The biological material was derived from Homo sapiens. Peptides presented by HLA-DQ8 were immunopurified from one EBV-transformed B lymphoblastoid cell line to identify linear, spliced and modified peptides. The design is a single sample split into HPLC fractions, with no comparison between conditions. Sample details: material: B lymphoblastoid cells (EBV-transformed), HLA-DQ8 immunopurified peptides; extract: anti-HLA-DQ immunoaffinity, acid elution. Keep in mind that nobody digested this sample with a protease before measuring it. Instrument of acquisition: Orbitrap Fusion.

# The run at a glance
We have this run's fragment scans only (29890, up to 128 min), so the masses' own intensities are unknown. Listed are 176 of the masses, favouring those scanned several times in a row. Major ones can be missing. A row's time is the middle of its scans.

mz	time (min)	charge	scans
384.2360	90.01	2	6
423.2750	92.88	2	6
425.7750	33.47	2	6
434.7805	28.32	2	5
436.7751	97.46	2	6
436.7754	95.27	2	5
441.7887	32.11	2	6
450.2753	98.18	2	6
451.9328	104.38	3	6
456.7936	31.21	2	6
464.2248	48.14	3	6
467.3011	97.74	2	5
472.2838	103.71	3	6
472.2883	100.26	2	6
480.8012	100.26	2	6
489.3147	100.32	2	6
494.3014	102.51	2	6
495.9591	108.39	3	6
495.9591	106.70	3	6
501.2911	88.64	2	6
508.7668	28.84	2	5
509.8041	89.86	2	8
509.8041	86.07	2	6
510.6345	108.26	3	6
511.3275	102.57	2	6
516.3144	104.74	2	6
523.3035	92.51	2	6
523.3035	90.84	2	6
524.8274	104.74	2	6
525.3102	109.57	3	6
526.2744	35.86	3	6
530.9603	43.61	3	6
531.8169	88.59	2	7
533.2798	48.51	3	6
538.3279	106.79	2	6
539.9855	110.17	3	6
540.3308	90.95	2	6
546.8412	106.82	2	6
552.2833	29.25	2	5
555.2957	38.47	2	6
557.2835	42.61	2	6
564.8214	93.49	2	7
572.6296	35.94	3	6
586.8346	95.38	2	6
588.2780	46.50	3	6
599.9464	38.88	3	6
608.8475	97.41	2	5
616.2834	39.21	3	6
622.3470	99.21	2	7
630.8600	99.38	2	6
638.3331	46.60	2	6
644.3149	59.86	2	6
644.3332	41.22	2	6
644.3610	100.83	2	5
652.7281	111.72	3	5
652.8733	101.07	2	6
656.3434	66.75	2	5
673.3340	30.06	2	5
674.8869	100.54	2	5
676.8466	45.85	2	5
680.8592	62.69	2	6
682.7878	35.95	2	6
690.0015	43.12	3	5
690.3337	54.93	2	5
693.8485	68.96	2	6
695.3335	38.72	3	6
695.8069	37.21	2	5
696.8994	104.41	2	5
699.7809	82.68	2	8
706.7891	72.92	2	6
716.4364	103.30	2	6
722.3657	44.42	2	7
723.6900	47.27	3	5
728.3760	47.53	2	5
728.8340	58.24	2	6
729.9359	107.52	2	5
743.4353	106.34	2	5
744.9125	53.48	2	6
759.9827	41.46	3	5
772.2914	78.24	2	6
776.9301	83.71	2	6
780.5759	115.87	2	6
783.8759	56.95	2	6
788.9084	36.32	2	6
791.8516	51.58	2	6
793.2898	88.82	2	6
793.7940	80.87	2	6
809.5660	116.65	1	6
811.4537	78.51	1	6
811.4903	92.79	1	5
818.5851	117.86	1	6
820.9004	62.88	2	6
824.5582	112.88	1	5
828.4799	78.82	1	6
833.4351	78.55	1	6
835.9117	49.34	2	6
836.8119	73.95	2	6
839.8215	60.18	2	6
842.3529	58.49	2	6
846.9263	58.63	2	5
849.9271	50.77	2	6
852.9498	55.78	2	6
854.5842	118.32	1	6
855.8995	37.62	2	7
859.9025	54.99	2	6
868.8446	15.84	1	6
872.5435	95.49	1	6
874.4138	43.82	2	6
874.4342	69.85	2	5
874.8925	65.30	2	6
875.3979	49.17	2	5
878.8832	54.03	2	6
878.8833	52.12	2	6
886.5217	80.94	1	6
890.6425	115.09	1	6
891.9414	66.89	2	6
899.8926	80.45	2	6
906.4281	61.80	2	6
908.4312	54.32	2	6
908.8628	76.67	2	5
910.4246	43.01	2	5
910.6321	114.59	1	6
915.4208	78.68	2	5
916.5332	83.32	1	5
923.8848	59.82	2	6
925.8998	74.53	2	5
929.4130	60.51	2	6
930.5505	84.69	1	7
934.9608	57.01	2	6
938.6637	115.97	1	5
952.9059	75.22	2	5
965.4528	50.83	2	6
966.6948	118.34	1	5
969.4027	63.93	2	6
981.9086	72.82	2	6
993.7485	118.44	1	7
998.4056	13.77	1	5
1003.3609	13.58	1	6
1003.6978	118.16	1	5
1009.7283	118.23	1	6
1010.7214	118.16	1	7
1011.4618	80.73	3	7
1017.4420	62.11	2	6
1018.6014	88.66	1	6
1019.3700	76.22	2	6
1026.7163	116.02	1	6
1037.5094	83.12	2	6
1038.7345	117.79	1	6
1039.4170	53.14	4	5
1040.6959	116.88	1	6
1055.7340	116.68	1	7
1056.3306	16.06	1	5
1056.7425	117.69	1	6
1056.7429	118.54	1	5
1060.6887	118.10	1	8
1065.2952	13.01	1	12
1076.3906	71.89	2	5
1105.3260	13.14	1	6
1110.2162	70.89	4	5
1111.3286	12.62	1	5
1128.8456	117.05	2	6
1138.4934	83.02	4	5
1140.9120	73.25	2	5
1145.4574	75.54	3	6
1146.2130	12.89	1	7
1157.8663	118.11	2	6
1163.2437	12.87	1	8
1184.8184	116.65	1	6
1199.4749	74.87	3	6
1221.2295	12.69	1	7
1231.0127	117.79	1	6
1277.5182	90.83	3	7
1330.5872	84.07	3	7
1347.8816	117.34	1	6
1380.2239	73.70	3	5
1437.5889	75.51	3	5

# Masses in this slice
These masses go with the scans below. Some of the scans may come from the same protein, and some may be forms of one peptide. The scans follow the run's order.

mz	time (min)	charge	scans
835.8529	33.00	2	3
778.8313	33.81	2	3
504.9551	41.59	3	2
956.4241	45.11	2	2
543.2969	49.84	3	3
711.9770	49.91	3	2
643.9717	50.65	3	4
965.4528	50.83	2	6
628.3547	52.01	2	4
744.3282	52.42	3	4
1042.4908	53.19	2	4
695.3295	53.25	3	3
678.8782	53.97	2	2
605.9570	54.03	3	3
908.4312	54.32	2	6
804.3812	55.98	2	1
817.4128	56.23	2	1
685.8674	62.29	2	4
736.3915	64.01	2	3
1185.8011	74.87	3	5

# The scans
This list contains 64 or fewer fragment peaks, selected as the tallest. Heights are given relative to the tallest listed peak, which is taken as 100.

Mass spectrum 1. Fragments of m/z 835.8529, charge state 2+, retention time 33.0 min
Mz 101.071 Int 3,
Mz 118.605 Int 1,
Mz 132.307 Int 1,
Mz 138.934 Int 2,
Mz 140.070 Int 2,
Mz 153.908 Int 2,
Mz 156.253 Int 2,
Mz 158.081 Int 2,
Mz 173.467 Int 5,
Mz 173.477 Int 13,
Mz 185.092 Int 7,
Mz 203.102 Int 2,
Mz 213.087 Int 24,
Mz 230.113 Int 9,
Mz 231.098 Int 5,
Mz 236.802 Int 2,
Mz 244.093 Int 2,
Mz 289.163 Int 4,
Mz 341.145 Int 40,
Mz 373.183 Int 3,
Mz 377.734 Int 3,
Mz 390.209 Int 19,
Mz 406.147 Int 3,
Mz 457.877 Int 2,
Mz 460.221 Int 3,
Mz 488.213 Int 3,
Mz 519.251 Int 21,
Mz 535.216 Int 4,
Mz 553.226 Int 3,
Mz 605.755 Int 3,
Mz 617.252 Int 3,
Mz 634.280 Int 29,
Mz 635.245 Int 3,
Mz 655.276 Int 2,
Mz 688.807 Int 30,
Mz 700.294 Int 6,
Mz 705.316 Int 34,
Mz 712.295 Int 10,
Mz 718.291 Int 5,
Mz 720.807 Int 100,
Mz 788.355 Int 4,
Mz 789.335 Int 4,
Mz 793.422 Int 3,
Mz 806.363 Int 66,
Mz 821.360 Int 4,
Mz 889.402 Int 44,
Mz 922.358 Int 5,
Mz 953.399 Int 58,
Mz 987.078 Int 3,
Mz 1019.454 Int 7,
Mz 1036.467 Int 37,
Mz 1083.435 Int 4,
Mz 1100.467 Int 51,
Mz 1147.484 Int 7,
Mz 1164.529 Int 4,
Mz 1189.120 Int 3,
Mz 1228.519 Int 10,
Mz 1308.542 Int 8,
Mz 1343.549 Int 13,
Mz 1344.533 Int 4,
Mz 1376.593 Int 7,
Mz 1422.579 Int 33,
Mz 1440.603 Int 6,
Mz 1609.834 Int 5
Proposed sequence: ETPDQFM(ox)TADETRN (0.99)
Fragment matches:
- 289.163: y2 +RN
- 390.209: y3 +T
- 519.251: y4 +E
- 634.280: y5 +D
- 705.316: y6 +A
- 806.363: y7 +T
- 953.399: y8 +M(ox)
- 1100.467: y9 +F
- 1228.519: y10 +Q
- 1343.549: y11 +D
- 1440.603: y12 +P
- 720.807: y12^2+
- 231.098: b2 +ET
- 373.183: y3-NH3
- 617.252: y5-NH3
- 788.355: y7-H2O
- 789.335: y7-NH3
- 889.402: y8-CH4SO
- 1036.467: y9-CH4SO
- 1083.435: y9-NH3
- 1164.529: y10-CH4SO
- 605.755: y10-H2O^2+
- 688.807: y12-CH4SO^2+
- 712.295: y12-NH3^2+
- 213.087: b2-H2O
- 553.226: b5-H2O
- 700.294: b6-H2O
- 203.102: a2
- 244.093: DQ internal
- 341.145: PDQ internal
- 488.213: PDQF internal
- 635.245: PDQFM(ox) internal
- 101.071: immonium Q

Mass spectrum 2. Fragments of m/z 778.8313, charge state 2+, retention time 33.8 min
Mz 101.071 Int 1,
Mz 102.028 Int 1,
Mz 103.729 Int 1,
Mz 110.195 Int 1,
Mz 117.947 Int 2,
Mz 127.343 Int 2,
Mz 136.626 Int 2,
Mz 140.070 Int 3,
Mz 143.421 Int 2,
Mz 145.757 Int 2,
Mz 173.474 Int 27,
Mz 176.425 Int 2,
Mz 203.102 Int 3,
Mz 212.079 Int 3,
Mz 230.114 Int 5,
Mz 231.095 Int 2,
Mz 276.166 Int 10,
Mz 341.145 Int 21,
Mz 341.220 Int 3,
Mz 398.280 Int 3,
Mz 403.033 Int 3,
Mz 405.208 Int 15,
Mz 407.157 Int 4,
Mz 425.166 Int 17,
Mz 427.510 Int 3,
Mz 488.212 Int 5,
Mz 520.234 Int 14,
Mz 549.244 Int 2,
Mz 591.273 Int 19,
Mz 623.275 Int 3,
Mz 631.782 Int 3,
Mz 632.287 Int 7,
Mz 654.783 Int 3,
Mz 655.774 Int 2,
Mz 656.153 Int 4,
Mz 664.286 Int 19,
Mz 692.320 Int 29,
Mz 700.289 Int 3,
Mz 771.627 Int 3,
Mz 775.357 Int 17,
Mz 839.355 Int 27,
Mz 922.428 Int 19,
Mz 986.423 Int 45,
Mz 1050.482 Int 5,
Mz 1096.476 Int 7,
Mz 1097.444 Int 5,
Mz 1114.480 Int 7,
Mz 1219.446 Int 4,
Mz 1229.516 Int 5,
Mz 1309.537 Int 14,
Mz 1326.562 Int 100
Against scan 1, this peptide measures about 114.04 Da lighter. Shared peaks include scan 1's b2. Moved by the same mass: scan 1's y3 to 276.166 (y2 here), y4 to 405.208 (y3 here), y5 to 520.234 (y4 here), y6 to 591.273 (y5 here), y7 to 692.320 (y6 here).
Proposed sequence: ETPDQFM(ox)TADETR (0.99)
Fragment matches:
- 276.166: y2 +TR
- 405.208: y3 +E
- 520.234: y4 +D
- 591.273: y5 +A
- 692.320: y6 +T
- 839.355: y7 +M(ox)
- 986.423: y8 +F
- 1114.480: y9 +Q
- 1229.516: y10 +D
- 1326.562: y11 +P
- 231.095: b2 +ET
- 775.357: y7-CH4SO
- 922.428: y8-CH4SO
- 1050.482: y9-CH4SO
- 1096.476: y9-H2O
- 1309.537: y11-NH3
- 654.783: y11-H2O^2+
- 425.166: b4-H2O
- 700.289: b6-H2O
- 203.102: a2
- 341.145: PDQ internal
- 488.212: PDQF internal
- 101.071: immonium Q

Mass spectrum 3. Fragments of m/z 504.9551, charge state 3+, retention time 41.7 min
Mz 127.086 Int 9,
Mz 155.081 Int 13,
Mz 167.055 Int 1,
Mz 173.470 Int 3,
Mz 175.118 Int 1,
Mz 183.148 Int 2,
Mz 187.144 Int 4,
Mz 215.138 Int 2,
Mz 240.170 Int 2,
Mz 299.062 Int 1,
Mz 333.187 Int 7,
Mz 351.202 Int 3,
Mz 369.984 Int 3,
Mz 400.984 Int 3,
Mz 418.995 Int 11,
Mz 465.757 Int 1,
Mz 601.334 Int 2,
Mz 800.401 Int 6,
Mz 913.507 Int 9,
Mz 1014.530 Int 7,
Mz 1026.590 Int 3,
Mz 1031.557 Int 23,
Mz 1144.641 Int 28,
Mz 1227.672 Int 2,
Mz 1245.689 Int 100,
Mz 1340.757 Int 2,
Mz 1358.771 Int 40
Proposed sequence: GPITITIVNRDGTR (0.99)
Fragment matches:
- 175.118: y1 +R
- 333.187: y3 +GT
- 465.757: y8^2+
- 1031.557: y9 +T
- 1144.641: y10 +I
- 1245.689: y11 +T
- 1358.771: y12 +I
- 155.081: b2 +GP
- 800.401: y7-NH3
- 1014.530: y9-NH3
- 1227.672: y11-H2O
- 1340.757: y12-H2O
- 351.202: b4-H2O
- 127.086: a2
- 240.170: a3
- 187.144: IT-CO internal
- 215.138: IT internal

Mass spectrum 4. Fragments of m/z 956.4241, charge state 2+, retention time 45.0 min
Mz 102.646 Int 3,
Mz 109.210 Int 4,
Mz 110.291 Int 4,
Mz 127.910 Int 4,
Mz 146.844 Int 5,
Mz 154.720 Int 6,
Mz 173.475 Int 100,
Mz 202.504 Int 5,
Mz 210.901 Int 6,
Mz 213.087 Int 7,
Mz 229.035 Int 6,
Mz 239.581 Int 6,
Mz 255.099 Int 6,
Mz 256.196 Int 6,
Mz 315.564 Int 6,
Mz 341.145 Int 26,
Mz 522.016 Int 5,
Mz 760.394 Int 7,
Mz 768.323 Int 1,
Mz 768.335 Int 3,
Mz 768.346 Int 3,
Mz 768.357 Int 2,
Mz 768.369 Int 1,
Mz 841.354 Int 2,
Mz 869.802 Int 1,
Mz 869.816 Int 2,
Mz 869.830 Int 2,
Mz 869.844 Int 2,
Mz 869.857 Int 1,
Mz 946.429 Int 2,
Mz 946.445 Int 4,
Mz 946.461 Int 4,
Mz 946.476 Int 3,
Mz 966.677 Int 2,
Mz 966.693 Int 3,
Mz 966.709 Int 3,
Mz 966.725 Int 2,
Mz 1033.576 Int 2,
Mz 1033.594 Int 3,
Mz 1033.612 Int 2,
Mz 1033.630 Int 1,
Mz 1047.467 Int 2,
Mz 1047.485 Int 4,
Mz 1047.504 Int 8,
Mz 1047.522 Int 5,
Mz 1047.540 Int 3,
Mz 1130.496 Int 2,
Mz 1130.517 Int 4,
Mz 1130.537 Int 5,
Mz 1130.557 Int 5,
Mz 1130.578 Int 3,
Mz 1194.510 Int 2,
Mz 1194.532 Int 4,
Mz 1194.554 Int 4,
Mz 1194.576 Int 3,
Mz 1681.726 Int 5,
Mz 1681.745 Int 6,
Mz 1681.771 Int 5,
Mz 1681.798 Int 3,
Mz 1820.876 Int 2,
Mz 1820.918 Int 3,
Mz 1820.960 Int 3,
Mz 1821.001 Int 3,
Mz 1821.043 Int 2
Against scan 1, this peptide measures about 241.14 Da heavier. Shifted by that mass: scan 1's y4 to 760.394 (y6 here), y6 to 946.461 (y8 here), y7 to 1047.504 (y9 here), y8 to 1194.532 (y10 here), y12 to 1681.745 (y14 here).
Proposed sequence: ETPDQFM(ox)TADETRNLQ (0.90)
Fragment matches:
- 760.394: y6
- 946.461: y8 +AD
- 1047.504: y9 +T
- 1194.532: y10 +M(ox)
- 1681.745: y14
- 1130.537: y10-CH4SO
- 213.087: b2-H2O

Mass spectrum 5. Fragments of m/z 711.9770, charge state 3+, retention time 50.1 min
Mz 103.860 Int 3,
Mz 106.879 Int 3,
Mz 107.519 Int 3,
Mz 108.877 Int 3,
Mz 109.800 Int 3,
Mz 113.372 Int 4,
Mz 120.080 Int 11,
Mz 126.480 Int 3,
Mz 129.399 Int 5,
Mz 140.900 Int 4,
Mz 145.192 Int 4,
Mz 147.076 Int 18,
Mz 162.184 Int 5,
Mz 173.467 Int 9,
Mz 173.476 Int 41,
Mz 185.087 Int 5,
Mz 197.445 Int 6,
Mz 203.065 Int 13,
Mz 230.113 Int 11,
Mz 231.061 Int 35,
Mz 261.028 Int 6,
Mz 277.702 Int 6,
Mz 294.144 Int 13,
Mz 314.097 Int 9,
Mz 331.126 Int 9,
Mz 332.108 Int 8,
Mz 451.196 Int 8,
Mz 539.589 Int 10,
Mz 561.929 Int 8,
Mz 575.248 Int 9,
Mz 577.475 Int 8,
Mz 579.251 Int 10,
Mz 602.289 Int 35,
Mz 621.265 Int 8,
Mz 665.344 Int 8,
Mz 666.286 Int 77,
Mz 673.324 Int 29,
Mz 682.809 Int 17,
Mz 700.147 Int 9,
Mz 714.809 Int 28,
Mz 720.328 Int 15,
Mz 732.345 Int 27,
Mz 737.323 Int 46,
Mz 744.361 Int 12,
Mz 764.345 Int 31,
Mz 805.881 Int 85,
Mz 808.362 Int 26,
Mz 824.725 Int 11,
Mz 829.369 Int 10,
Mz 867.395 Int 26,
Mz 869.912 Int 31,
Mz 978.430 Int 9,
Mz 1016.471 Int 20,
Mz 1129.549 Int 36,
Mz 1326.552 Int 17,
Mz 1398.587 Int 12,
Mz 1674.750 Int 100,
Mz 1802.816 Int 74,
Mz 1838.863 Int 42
Proposed sequence: DDTQFVRFDSDAASQRM(ox)E (0.99)
Fragment matches:
- 451.196: y3 +RM(ox)E
- 579.251: y4 +Q
- 666.286: y5 +S
- 737.323: y6 +A
- 808.362: y7 +A
- 714.809: y12^2+
- 764.345: y13^2+ +V
- 1674.750: y14 +F
- 1802.816: y15 +Q
- 231.061: b2 +DD
- 332.108: b3 +T
- 1326.552: b11
- 602.289: y5-CH4SO
- 673.324: y6-CH4SO
- 744.361: y7-CH4SO
- 682.809: y12-CH4SO^2+
- 732.345: y13-CH4SO^2+
- 829.369: y14-NH3^2+
- 314.097: b3-H2O
- 203.065: a2
- 230.113: TQ internal
- 120.080: immonium F

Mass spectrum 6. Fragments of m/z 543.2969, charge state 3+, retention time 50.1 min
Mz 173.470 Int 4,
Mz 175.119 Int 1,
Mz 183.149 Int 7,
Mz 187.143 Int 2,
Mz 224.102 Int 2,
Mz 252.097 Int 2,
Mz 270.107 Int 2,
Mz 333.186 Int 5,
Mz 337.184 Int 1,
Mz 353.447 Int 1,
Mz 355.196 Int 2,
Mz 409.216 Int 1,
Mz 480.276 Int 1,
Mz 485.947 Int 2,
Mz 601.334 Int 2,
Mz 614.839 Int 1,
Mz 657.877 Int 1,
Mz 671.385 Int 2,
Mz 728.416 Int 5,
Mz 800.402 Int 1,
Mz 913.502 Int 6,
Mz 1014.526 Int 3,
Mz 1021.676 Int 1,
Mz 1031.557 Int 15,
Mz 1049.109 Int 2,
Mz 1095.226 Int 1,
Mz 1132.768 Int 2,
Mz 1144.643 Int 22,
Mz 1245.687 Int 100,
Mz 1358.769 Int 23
Against scan 3, this peptide measures about 115.03 Da heavier. Recurring here: scan 3's y1, y3, y9, y10, y11 and y12. Moved by the same mass: scan 3's b2 to 270.107 (b3 here).
Proposed sequence: DGPITITIVNRDGTR (0.99)
Fragment matches:
- 175.119: y1 +R
- 333.186: y3 +GT
- 409.216: y7^2+
- 1031.557: y9 +TI
- 1144.643: y10 +I
- 1245.687: y11 +T
- 1358.769: y12 +I
- 728.416: y13^2+ +P
- 485.947: y13^3+
- 270.107: b3 +DGP
- 800.402: y7-NH3
- 1014.526: y9-NH3
- 614.839: y11-NH3^2+
- 252.097: b3-H2O

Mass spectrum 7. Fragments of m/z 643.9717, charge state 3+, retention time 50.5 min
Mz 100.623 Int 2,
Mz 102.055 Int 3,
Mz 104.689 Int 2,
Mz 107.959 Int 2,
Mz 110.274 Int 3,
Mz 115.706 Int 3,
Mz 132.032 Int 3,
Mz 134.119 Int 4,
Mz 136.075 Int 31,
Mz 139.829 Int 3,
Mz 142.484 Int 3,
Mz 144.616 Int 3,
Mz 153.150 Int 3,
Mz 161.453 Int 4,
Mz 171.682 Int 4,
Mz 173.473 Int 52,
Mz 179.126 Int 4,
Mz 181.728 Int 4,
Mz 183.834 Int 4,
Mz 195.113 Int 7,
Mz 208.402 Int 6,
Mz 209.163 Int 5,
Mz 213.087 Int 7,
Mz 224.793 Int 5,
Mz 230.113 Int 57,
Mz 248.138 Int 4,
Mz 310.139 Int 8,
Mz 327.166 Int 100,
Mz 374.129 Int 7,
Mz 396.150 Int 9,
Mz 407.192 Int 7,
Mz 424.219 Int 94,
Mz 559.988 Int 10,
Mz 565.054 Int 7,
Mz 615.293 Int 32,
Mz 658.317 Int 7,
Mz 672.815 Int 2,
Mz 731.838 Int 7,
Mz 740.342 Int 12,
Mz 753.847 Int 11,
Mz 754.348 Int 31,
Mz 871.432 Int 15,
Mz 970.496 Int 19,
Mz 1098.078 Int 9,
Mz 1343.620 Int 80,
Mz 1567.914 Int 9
Proposed sequence: (ac)-SHEKSFLVSGDNYPPPN (0.99)
Fragment matches:
- 230.113: y2 +PN
- 327.166: y3 +P
- 424.219: y4 +P
- 396.150: b3 +(ac)-SHE
- 871.432: b7
- 970.496: b8 +V
- 615.293: b11^2+ +SGD
- 1343.620: b12 +N
- 753.847: b13^2+ +Y
- 213.087: y2-NH3
- 310.139: y3-NH3
- 407.192: y4-NH3
- 740.342: b6-H2O
- 102.055: a1
- 195.113: PP internal
- 374.129: SGDN internal
- 136.075: immonium Y

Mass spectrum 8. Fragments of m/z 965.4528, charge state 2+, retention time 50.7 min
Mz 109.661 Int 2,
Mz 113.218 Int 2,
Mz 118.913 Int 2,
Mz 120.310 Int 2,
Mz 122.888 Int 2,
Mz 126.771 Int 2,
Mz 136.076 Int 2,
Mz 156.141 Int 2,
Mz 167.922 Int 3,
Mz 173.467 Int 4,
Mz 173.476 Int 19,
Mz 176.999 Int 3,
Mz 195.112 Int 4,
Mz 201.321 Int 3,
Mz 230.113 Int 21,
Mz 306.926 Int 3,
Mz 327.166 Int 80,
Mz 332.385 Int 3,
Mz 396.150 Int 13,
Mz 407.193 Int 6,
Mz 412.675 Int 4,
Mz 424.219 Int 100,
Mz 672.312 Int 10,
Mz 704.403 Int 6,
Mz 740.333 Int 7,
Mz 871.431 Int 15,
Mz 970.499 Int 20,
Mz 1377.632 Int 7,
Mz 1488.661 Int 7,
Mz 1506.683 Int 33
The same neutral mass as scan 7, at another charge and at about the same time. Shared peaks include that scan's b3, b7, b8, y2, y3 and y4.
Proposed sequence: (ac)-SHEKSFLVSGDNYPPPN (0.90)
Fragment matches:
- 230.113: y2 +PN
- 327.166: y3 +P
- 424.219: y4 +P
- 396.150: b3 +(ac)-SHE
- 871.431: b7
- 970.499: b8 +V
- 672.312: b12^2+
- 1506.683: b13 +Y
- 407.193: y4-NH3
- 740.333: b6-H2O
- 1488.661: b13-H2O
- 195.112: PP internal
- 136.076: immonium Y

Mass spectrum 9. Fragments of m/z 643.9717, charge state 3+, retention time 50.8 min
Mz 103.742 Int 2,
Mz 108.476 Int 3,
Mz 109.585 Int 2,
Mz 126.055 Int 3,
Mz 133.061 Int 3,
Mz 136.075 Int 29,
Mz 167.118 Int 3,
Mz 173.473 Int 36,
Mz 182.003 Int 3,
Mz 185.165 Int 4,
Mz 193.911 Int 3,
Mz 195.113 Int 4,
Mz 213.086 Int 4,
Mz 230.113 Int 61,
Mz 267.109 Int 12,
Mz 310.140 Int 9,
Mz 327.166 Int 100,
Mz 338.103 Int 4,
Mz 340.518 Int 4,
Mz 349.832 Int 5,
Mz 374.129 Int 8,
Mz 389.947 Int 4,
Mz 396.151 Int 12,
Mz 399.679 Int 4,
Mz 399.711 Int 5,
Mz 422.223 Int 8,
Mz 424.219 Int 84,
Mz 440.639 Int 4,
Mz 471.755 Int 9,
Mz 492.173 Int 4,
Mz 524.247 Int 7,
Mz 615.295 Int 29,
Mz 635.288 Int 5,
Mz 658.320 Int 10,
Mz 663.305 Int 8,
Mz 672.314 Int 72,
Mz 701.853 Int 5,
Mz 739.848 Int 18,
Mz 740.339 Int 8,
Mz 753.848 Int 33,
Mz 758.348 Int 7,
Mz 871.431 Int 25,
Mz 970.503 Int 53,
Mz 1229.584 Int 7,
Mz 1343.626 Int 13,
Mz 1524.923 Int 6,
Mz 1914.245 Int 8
The same precursor as scan 7 and at about the same time. The peaks in common include scan 7's b7, b8, b11^2+, b12, b13^2+, y2, y3 and y4.
Proposed sequence: (ac)-SHEKSFLVSGDNYPPPN (0.99)
Fragment matches:
- 133.061: y1 +N
- 230.113: y2 +P
- 327.166: y3 +P
- 424.219: y4 +P
- 267.109: b2 +(ac)-SH
- 396.151: b3 +E
- 524.247: b4 +K
- 758.348: b6 +SF
- 871.431: b7 +L
- 970.503: b8 +V
- 1229.584: b11 +SGD
- 615.295: b11^2+
- 1343.626: b12 +N
- 672.314: b12^2+
- 753.848: b13^2+ +Y
- 213.086: y2-NH3
- 310.140: y3-NH3
- 740.339: b6-H2O
- 663.305: b12-H2O^2+
- 167.118: PP-CO internal
- 195.113: PP internal
- 374.129: SGDN internal
- 136.075: immonium Y

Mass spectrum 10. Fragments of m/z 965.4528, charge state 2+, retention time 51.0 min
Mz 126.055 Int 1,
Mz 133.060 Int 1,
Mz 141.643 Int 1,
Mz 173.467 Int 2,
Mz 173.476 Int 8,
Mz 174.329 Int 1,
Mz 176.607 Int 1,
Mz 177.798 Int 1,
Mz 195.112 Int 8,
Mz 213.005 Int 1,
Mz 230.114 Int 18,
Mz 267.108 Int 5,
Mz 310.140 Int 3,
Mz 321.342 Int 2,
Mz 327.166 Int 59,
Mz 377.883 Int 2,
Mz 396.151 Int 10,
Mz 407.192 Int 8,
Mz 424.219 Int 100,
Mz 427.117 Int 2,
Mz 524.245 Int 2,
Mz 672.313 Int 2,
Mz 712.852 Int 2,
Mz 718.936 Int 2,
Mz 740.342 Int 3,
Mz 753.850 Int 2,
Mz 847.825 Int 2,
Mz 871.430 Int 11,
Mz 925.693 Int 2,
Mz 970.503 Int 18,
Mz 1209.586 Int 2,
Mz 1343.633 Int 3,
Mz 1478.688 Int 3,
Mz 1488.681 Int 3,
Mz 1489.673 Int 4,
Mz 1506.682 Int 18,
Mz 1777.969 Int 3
The same precursor as scan 8 and at about the same time. The peaks in common include scan 8's b3, b7, b8, b12^2+, b13, y2, y3 and y4.
Proposed sequence: (ac)-SHEKSFLVSGDNYPPPN (0.99)
Fragment matches:
- 133.060: y1 +N
- 230.114: y2 +P
- 327.166: y3 +P
- 424.219: y4 +P
- 267.108: b2 +(ac)-SH
- 396.151: b3 +E
- 524.245: b4 +K
- 871.430: b7 +SFL
- 970.503: b8 +V
- 1343.633: b12
- 672.313: b12^2+
- 1506.682: b13 +Y
- 753.850: b13^2+
- 310.140: y3-NH3
- 407.192: y4-NH3
- 740.342: b6-H2O
- 1488.681: b13-H2O
- 1489.673: b13-NH3
- 1478.688: a13
- 195.112: PP internal

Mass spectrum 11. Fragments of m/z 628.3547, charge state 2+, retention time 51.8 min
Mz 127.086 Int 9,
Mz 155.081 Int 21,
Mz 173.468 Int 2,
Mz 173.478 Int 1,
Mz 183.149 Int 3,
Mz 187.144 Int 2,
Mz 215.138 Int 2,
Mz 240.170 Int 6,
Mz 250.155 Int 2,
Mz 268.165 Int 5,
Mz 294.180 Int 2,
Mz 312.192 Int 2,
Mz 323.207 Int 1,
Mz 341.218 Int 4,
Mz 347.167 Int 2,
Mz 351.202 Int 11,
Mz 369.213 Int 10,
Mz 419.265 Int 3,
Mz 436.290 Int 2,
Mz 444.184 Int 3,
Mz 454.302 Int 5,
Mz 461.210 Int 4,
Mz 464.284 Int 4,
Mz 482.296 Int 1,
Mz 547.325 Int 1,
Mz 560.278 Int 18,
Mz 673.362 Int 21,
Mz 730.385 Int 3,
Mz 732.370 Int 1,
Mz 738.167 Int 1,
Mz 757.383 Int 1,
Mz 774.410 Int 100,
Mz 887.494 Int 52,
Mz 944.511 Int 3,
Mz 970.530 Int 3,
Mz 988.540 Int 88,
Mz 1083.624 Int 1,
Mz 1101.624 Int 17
Against scan 3, the neutral mass is about 257.15 Da lighter. The peaks in common include scan 3's b2. Moved by the same mass: scan 3's y9 to 774.410 (y7 here), y10 to 887.494 (y8 here), y11 to 988.540 (y9 here), y12 to 1101.624 (y10 here).
Proposed sequence: GPITITIVNRDG (0.99)
Fragment matches:
- 347.167: y3 +RDG
- 461.210: y4 +N
- 560.278: y5 +V
- 673.362: y6 +I
- 774.410: y7 +T
- 887.494: y8 +I
- 988.540: y9 +T
- 1101.624: y10 +I
- 155.081: b2 +GP
- 268.165: b3 +I
- 369.213: b4 +T
- 482.296: b5 +I
- 444.184: y4-NH3
- 757.383: y7-NH3
- 970.530: y9-H2O
- 1083.624: y10-H2O
- 250.155: b3-H2O
- 351.202: b4-H2O
- 464.284: b5-H2O
- 127.086: a2
- 240.170: a3
- 341.218: a4
- 454.302: a5
- 187.144: IT-CO internal
- 215.138: IT internal
- 294.180: PIT-H2O internal
- 312.192: PIT internal

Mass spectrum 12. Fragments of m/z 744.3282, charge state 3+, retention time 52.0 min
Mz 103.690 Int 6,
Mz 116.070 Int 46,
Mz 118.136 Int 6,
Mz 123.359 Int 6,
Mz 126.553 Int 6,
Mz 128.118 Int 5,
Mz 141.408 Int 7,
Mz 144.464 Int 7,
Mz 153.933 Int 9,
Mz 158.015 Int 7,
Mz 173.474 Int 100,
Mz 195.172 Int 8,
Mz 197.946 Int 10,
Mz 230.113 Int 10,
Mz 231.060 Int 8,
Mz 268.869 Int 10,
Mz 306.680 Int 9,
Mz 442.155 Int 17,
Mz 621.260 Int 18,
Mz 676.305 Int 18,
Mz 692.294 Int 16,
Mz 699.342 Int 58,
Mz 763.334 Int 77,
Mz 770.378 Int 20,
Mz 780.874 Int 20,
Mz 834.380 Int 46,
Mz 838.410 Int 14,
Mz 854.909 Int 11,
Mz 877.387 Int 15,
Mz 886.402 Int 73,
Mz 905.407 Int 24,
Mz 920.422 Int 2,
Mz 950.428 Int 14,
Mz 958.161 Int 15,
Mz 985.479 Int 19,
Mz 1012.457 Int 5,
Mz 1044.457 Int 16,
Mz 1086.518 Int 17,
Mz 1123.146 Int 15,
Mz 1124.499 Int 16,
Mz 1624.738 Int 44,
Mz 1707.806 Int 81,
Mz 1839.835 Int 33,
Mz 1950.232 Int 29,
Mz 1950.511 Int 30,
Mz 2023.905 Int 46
Against scan 5, the neutral mass is about 97.05 Da heavier. Recurring here: scan 5's b2. Shifted by that mass: that scan's y4 to 676.305 (y5 here), y5 to 763.334 (y6 here), y6 to 834.380 (y7 here), y7 to 905.407 (y8 here).
Proposed sequence: DDTQFVRFDSDAASQRM(ox)EP (0.99)
Fragment matches:
- 116.070: y1 +P
- 676.305: y5
- 763.334: y6 +S
- 834.380: y7 +A
- 905.407: y8 +A
- 1624.738: y14
- 886.402: y15^2+ +F
- 950.428: y16^2+ +Q
- 231.060: b2 +DD
- 1124.499: b9
- 1839.835: b16
- 920.422: b16^2+
- 699.342: y6-CH4SO
- 770.378: y7-CH4SO
- 1707.806: y15-CH4SO
- 877.387: y15-H2O^2+
- 442.155: b4-H2O
- 230.113: TQ internal

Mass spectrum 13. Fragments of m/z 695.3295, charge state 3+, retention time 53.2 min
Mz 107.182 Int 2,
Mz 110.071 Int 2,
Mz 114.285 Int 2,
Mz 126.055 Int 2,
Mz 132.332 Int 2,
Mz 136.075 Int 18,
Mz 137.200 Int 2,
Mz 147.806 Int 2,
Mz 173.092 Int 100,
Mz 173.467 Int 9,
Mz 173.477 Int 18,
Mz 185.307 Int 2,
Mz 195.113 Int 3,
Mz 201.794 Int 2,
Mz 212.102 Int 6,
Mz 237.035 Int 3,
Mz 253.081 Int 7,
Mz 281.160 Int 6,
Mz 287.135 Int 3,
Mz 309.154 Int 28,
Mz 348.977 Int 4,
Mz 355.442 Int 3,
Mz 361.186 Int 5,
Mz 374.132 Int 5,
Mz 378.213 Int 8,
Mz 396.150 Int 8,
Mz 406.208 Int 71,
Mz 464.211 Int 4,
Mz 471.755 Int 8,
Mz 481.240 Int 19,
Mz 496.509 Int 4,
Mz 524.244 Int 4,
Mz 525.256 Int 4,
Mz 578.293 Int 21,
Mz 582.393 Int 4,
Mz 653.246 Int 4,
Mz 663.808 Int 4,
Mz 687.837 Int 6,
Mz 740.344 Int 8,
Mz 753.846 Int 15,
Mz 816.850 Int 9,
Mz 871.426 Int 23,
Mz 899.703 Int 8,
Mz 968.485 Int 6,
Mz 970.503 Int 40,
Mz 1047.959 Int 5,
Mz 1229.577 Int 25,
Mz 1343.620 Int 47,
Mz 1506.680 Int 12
Against scan 7, the neutral mass is about 154.07 Da heavier. Shared peaks include scan 7's b3, b7, b8, b12 and b13^2+. Moved by the same mass: scan 7's y3 to 481.240 (y5 here), y4 to 578.293 (y6 here).
Proposed sequence: (ac)-SHEKSFLVSGDNYPPPNPG (0.99)
Fragment matches:
- 173.092: y2 +PG
- 287.135: y3 +N
- 481.240: y5 +PP
- 578.293: y6 +P
- 396.150: b3 +(ac)-SHE
- 524.244: b4 +K
- 871.426: b7 +SFL
- 970.503: b8 +V
- 1229.577: b11 +SGD
- 1343.620: b12 +N
- 1506.680: b13 +Y
- 753.846: b13^2+
- 464.211: y5-NH3
- 663.808: b12-NH3^2+
- 195.113: PP internal
- 212.102: PN internal
- 309.154: PPN internal
- 374.132: SGDN internal
- 406.208: PPPN internal
- 110.071: immonium H
- 136.075: immonium Y

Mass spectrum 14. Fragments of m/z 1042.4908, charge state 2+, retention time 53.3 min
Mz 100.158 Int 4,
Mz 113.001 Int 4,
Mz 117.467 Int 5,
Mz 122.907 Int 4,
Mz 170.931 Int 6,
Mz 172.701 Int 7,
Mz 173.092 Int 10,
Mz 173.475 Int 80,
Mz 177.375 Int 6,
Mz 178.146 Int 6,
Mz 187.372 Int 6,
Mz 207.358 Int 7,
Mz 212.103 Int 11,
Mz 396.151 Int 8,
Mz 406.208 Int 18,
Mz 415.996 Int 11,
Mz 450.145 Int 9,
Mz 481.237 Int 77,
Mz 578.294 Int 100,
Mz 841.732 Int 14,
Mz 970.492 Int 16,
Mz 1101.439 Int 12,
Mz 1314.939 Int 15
The same neutral mass as scan 13, in a different charge state and at about the same time. Recurring here: scan 13's b3, b8, y2, y5 and y6.
Proposed sequence: (ac)-SHEKSFLVSGDNYPPPNPG (0.90)
Fragment matches:
- 173.092: y2 +PG
- 481.237: y5 +PPN
- 578.294: y6 +P
- 396.151: b3 +(ac)-SHE
- 970.492: b8
- 212.103: PN internal
- 406.208: PPPN internal

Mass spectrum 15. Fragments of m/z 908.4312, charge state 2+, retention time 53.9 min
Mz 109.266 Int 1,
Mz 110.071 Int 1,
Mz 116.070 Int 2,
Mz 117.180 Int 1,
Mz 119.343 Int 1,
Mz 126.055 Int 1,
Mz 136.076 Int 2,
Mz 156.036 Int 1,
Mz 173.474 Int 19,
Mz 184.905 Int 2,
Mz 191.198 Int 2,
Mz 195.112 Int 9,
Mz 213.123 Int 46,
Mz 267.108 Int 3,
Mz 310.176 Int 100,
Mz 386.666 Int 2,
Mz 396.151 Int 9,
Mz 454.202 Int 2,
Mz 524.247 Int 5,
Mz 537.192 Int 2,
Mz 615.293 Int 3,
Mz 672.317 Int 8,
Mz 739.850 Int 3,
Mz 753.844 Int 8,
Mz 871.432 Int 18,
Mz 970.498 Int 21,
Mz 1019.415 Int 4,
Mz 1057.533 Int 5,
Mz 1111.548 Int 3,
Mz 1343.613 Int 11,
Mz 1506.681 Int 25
Compared with scan 8, this peptide measures about 114.04 Da lighter. Shared peaks include scan 8's b3, b7, b8, b12^2+ and b13. Moved by the same mass: scan 8's y2 to 116.070 (y1 here), y3 to 213.123 (y2 here), y4 to 310.176 (y3 here).
Proposed sequence: (ac)-SHEKSFLVSGDNYPPP (0.99)
Fragment matches:
- 116.070: y1 +P
- 213.123: y2 +P
- 310.176: y3 +P
- 267.108: b2 +(ac)-SH
- 396.151: b3 +E
- 524.247: b4 +K
- 871.432: b7 +SFL
- 970.498: b8 +V
- 1057.533: b9 +S
- 615.293: b11^2+ +GD
- 1343.613: b12 +N
- 672.317: b12^2+
- 1506.681: b13 +Y
- 753.844: b13^2+
- 195.112: y2-H2O
- 110.071: immonium H
- 136.076: immonium Y

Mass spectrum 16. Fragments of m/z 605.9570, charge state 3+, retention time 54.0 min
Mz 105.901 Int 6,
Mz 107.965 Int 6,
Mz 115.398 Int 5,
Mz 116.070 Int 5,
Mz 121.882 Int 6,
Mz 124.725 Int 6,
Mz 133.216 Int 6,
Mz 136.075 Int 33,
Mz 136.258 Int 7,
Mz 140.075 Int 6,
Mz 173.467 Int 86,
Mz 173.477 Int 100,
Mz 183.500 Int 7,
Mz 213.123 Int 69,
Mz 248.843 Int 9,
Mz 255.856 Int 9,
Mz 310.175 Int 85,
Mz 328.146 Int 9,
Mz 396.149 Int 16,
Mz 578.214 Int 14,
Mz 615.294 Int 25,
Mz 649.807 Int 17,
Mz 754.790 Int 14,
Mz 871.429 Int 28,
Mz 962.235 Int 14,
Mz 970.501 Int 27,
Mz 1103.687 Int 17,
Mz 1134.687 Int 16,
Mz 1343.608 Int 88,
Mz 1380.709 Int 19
The same neutral mass as scan 15, at another charge and at about the same time. Shared peaks include that scan's b3, b7, b8, b11^2+, b12, y1, y2 and y3.
Proposed sequence: (ac)-SHEKSFLVSGDNYPPP (0.99)
Fragment matches:
- 116.070: y1 +P
- 213.123: y2 +P
- 310.175: y3 +P
- 396.149: b3 +(ac)-SHE
- 871.429: b7
- 970.501: b8 +V
- 615.294: b11^2+ +SGD
- 1343.608: b12 +N
- 136.075: immonium Y

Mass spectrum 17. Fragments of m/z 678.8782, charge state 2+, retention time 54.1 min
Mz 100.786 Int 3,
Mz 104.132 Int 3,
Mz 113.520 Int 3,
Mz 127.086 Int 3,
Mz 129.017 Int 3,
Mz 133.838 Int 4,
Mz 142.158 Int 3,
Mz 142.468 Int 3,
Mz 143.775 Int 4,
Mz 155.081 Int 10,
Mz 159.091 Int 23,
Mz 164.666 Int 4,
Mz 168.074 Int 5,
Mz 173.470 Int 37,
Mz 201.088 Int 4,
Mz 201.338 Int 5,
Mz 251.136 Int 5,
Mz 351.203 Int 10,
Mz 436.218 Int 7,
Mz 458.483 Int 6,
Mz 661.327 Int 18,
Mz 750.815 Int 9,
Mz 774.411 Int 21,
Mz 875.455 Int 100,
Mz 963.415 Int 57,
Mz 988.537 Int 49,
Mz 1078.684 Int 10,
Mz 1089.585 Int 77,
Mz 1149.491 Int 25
Against scan 11, the neutral mass is about 101.05 Da heavier. The peaks in common include that scan's b2. Shifted by that mass: that scan's y5 to 661.327 (y6 here), y6 to 774.411 (y7 here), y7 to 875.455 (y8 here), y8 to 988.537 (y9 here), y9 to 1089.585 (y10 here).
Proposed sequence: GPITITIVNRDGT (0.99)
Fragment matches:
- 661.327: y6
- 774.411: y7 +I
- 875.455: y8 +T
- 988.537: y9 +I
- 1089.585: y10 +T
- 155.081: b2 +GP
- 351.203: b4-H2O
- 127.086: a2

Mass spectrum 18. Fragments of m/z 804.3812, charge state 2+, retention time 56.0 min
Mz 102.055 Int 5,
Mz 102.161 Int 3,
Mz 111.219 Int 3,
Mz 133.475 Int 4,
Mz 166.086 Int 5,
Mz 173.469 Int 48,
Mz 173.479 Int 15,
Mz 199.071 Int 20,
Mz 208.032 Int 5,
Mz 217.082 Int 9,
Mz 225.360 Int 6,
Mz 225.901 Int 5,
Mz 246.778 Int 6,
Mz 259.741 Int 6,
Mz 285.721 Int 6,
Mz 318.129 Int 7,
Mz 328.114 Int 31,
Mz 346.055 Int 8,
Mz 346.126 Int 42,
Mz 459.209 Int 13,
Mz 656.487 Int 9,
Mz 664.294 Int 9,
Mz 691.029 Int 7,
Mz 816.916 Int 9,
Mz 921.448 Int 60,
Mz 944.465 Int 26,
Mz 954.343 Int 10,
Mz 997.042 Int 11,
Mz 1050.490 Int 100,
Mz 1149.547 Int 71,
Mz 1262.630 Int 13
Proposed sequence: DTELVETRPAGDGTF (0.99)
Fragment matches:
- 166.086: y1 +F
- 664.294: y7
- 921.448: y9 +TR
- 1050.490: y10 +E
- 1149.547: y11 +V
- 1262.630: y12 +L
- 217.082: b2 +DT
- 346.126: b3 +E
- 459.209: b4 +L
- 944.465: b8
- 199.071: b2-H2O
- 328.114: b3-H2O
- 318.129: a3
- 102.055: immonium E

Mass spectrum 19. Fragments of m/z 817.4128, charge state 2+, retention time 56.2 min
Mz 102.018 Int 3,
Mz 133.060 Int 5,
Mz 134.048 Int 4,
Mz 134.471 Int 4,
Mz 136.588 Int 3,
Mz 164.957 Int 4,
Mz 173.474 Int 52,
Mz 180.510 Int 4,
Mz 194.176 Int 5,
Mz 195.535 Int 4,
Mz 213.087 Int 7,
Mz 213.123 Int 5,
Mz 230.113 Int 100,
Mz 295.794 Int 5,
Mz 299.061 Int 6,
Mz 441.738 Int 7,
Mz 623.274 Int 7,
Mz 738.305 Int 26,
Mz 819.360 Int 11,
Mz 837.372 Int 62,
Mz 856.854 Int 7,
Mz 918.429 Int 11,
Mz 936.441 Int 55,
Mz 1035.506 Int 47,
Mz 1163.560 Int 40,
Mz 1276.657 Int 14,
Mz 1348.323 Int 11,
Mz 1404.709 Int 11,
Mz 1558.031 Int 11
Proposed sequence: EINEHDVVVQLQPN (0.99)
Fragment matches:
- 133.060: y1 +N
- 230.113: y2 +P
- 623.274: b5
- 738.305: b6 +D
- 837.372: b7 +V
- 936.441: b8 +V
- 1035.506: b9 +V
- 1163.560: b10 +Q
- 1276.657: b11 +L
- 1404.709: b12 +Q
- 213.087: y2-NH3
- 819.360: b7-H2O
- 918.429: b8-H2O

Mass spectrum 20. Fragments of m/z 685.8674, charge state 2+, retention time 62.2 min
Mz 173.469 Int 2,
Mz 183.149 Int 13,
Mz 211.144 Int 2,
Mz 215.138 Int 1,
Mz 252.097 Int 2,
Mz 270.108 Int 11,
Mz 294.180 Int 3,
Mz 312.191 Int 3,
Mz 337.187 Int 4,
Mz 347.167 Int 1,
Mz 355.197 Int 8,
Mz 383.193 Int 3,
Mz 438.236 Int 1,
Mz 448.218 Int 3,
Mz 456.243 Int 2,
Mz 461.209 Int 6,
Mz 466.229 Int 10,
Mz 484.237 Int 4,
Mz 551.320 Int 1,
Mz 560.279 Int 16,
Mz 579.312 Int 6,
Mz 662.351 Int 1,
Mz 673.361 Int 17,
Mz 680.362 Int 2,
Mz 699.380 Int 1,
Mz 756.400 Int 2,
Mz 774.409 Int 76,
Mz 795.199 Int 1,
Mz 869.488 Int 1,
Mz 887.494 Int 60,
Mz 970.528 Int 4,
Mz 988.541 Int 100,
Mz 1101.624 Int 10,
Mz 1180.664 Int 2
Relative to scan 11, the neutral mass is about 115.03 Da heavier. The peaks in common include that scan's y3, y4, y5, y6, y7, y8, y9 and y10. Moved by the same mass: that scan's b2 to 270.108 (b3 here), b3 to 383.193 (b4 here), b4 to 484.237 (b5 here).
Proposed sequence: DGPITITIVNRDG (0.99)
Fragment matches:
- 347.167: y3 +RDG
- 461.209: y4 +N
- 560.279: y5 +V
- 673.361: y6 +I
- 337.187: y6^2+
- 774.409: y7 +T
- 887.494: y8 +I
- 988.541: y9 +T
- 1101.624: y10 +I
- 551.320: y10^2+
- 270.108: b3 +DGP
- 383.193: b4 +I
- 484.237: b5 +T
- 1180.664: b11
- 756.400: y7-H2O
- 869.488: y8-H2O
- 970.528: y9-H2O
- 252.097: b3-H2O
- 466.229: b5-H2O
- 579.312: b6-H2O
- 680.362: b7-H2O
- 355.197: a4
- 456.243: a5
- 183.149: PI-CO internal
- 211.144: PI internal
- 215.138: IT internal
- 294.180: PIT-H2O internal
- 312.191: PIT internal

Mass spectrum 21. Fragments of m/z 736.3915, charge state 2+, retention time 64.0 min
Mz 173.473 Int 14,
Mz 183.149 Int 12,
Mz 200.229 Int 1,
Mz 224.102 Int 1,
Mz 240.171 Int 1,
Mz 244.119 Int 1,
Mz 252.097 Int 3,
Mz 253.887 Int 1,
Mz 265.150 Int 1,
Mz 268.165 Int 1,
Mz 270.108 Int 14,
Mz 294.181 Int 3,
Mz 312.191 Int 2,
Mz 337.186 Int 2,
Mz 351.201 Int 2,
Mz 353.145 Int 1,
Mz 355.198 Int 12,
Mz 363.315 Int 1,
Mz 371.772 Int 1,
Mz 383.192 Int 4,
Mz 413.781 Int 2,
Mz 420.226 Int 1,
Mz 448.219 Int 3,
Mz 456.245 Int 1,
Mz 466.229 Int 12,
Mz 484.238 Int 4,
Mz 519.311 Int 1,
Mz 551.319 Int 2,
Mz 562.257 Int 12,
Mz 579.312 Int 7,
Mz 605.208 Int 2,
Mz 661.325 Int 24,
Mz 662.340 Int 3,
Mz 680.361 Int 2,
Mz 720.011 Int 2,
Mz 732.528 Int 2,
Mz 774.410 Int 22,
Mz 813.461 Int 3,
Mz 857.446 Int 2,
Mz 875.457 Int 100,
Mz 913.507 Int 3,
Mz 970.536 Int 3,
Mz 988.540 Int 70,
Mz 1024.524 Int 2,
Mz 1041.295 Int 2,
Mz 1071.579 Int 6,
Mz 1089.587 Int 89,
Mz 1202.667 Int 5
Compared with scan 20, the neutral mass is about 101.05 Da heavier. Shared peaks include scan 20's b3, b4 and b5. Moved by the same mass: scan 20's y3 to 448.219 (y4 here), y4 to 562.257 (y5 here), y5 to 661.325 (y6 here), y6 to 774.410 (y7 here), y7 to 875.457 (y8 here).
Proposed sequence: DGPITITIVNRDGT (0.99)
Fragment matches:
- 448.219: y4
- 562.257: y5 +N
- 661.325: y6 +V
- 774.410: y7 +I
- 875.457: y8 +T
- 988.540: y9 +I
- 1089.587: y10 +T
- 1202.667: y11 +I
- 270.108: b3 +DGP
- 383.192: b4 +I
- 484.238: b5 +T
- 857.446: y8-H2O
- 970.536: y9-H2O
- 1071.579: y10-H2O
- 252.097: b3-H2O
- 466.229: b5-H2O
- 579.312: b6-H2O
- 680.361: b7-H2O
- 355.198: a4
- 456.245: a5
- 268.165: GPI internal
- 294.181: PIT-H2O internal
- 312.191: PIT internal

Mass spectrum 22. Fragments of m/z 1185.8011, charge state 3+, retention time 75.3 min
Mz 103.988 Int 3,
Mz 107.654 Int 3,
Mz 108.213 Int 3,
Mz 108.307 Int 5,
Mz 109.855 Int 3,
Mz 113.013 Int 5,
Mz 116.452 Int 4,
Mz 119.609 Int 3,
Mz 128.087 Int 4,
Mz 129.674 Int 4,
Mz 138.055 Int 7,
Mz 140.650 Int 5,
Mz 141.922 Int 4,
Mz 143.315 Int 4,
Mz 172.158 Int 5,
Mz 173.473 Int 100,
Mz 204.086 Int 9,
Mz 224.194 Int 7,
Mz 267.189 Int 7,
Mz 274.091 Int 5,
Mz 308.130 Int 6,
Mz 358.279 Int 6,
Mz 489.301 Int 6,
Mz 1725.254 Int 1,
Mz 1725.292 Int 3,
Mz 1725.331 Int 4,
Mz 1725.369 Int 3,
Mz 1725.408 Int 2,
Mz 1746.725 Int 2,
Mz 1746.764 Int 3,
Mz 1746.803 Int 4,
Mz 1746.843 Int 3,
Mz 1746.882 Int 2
Proposed sequence: no confident match

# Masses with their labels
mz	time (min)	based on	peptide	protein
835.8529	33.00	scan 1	ETPDQFM(ox)TADETRN	CD44
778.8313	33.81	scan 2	ETPDQFM(ox)TADETR	CD44
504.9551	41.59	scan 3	GPITITIVNRDGTR	CD44
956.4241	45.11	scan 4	ETPDQFM(ox)TADETRNLQ	CD44
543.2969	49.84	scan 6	DGPITITIVNRDGTR	CD44
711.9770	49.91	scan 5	DDTQFVRFDSDAASQRM(ox)E	HLA-A
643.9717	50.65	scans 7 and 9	(ac)-SHEKSFLVSGDNYPPPN	GRINA
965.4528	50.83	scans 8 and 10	(ac)-SHEKSFLVSGDNYPPPN	GRINA
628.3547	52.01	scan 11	GPITITIVNRDG	CD44
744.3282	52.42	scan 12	DDTQFVRFDSDAASQRM(ox)EP	HLA-A
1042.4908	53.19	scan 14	(ac)-SHEKSFLVSGDNYPPPNPG	GRINA
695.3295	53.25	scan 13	(ac)-SHEKSFLVSGDNYPPPNPG	GRINA
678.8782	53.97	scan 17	GPITITIVNRDGT	CD44
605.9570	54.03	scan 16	(ac)-SHEKSFLVSGDNYPPP	GRINA
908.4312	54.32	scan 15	(ac)-SHEKSFLVSGDNYPPP	GRINA
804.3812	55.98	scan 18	DTELVETRPAGDGTF	HLA-A (or a close relative)
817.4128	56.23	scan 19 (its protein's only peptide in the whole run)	EINEHDVVVQLQPN	RNF13 (rests on one peptide)
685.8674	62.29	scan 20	DGPITITIVNRDG	CD44
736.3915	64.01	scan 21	DGPITITIVNRDGT	CD44
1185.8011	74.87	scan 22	unknown	-

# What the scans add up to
- Scans 1, 2, 3, 4, 6, 11, 17, 20 and 21: 9 peptides of CD44 antigen (CD44, P16070). These scans cover residues 140-154 and 719-734 of its 742 residues.
- Scans 5, 12 and 18: 3 peptides of HLA class I histocompatibility antigen, A alpha chain (HLA-A, P04439). These scans cover residues 53-71 and 251-265 of its 365 residues. 1 of the peptides could also come from a close relative.
- Scans 7, 8, 9, 10, 13, 14, 15 and 16: 3 peptides of Protein lifeguard 1 (GRINA, Q7Z429). These scans cover residues 2-20 of its 371 residues.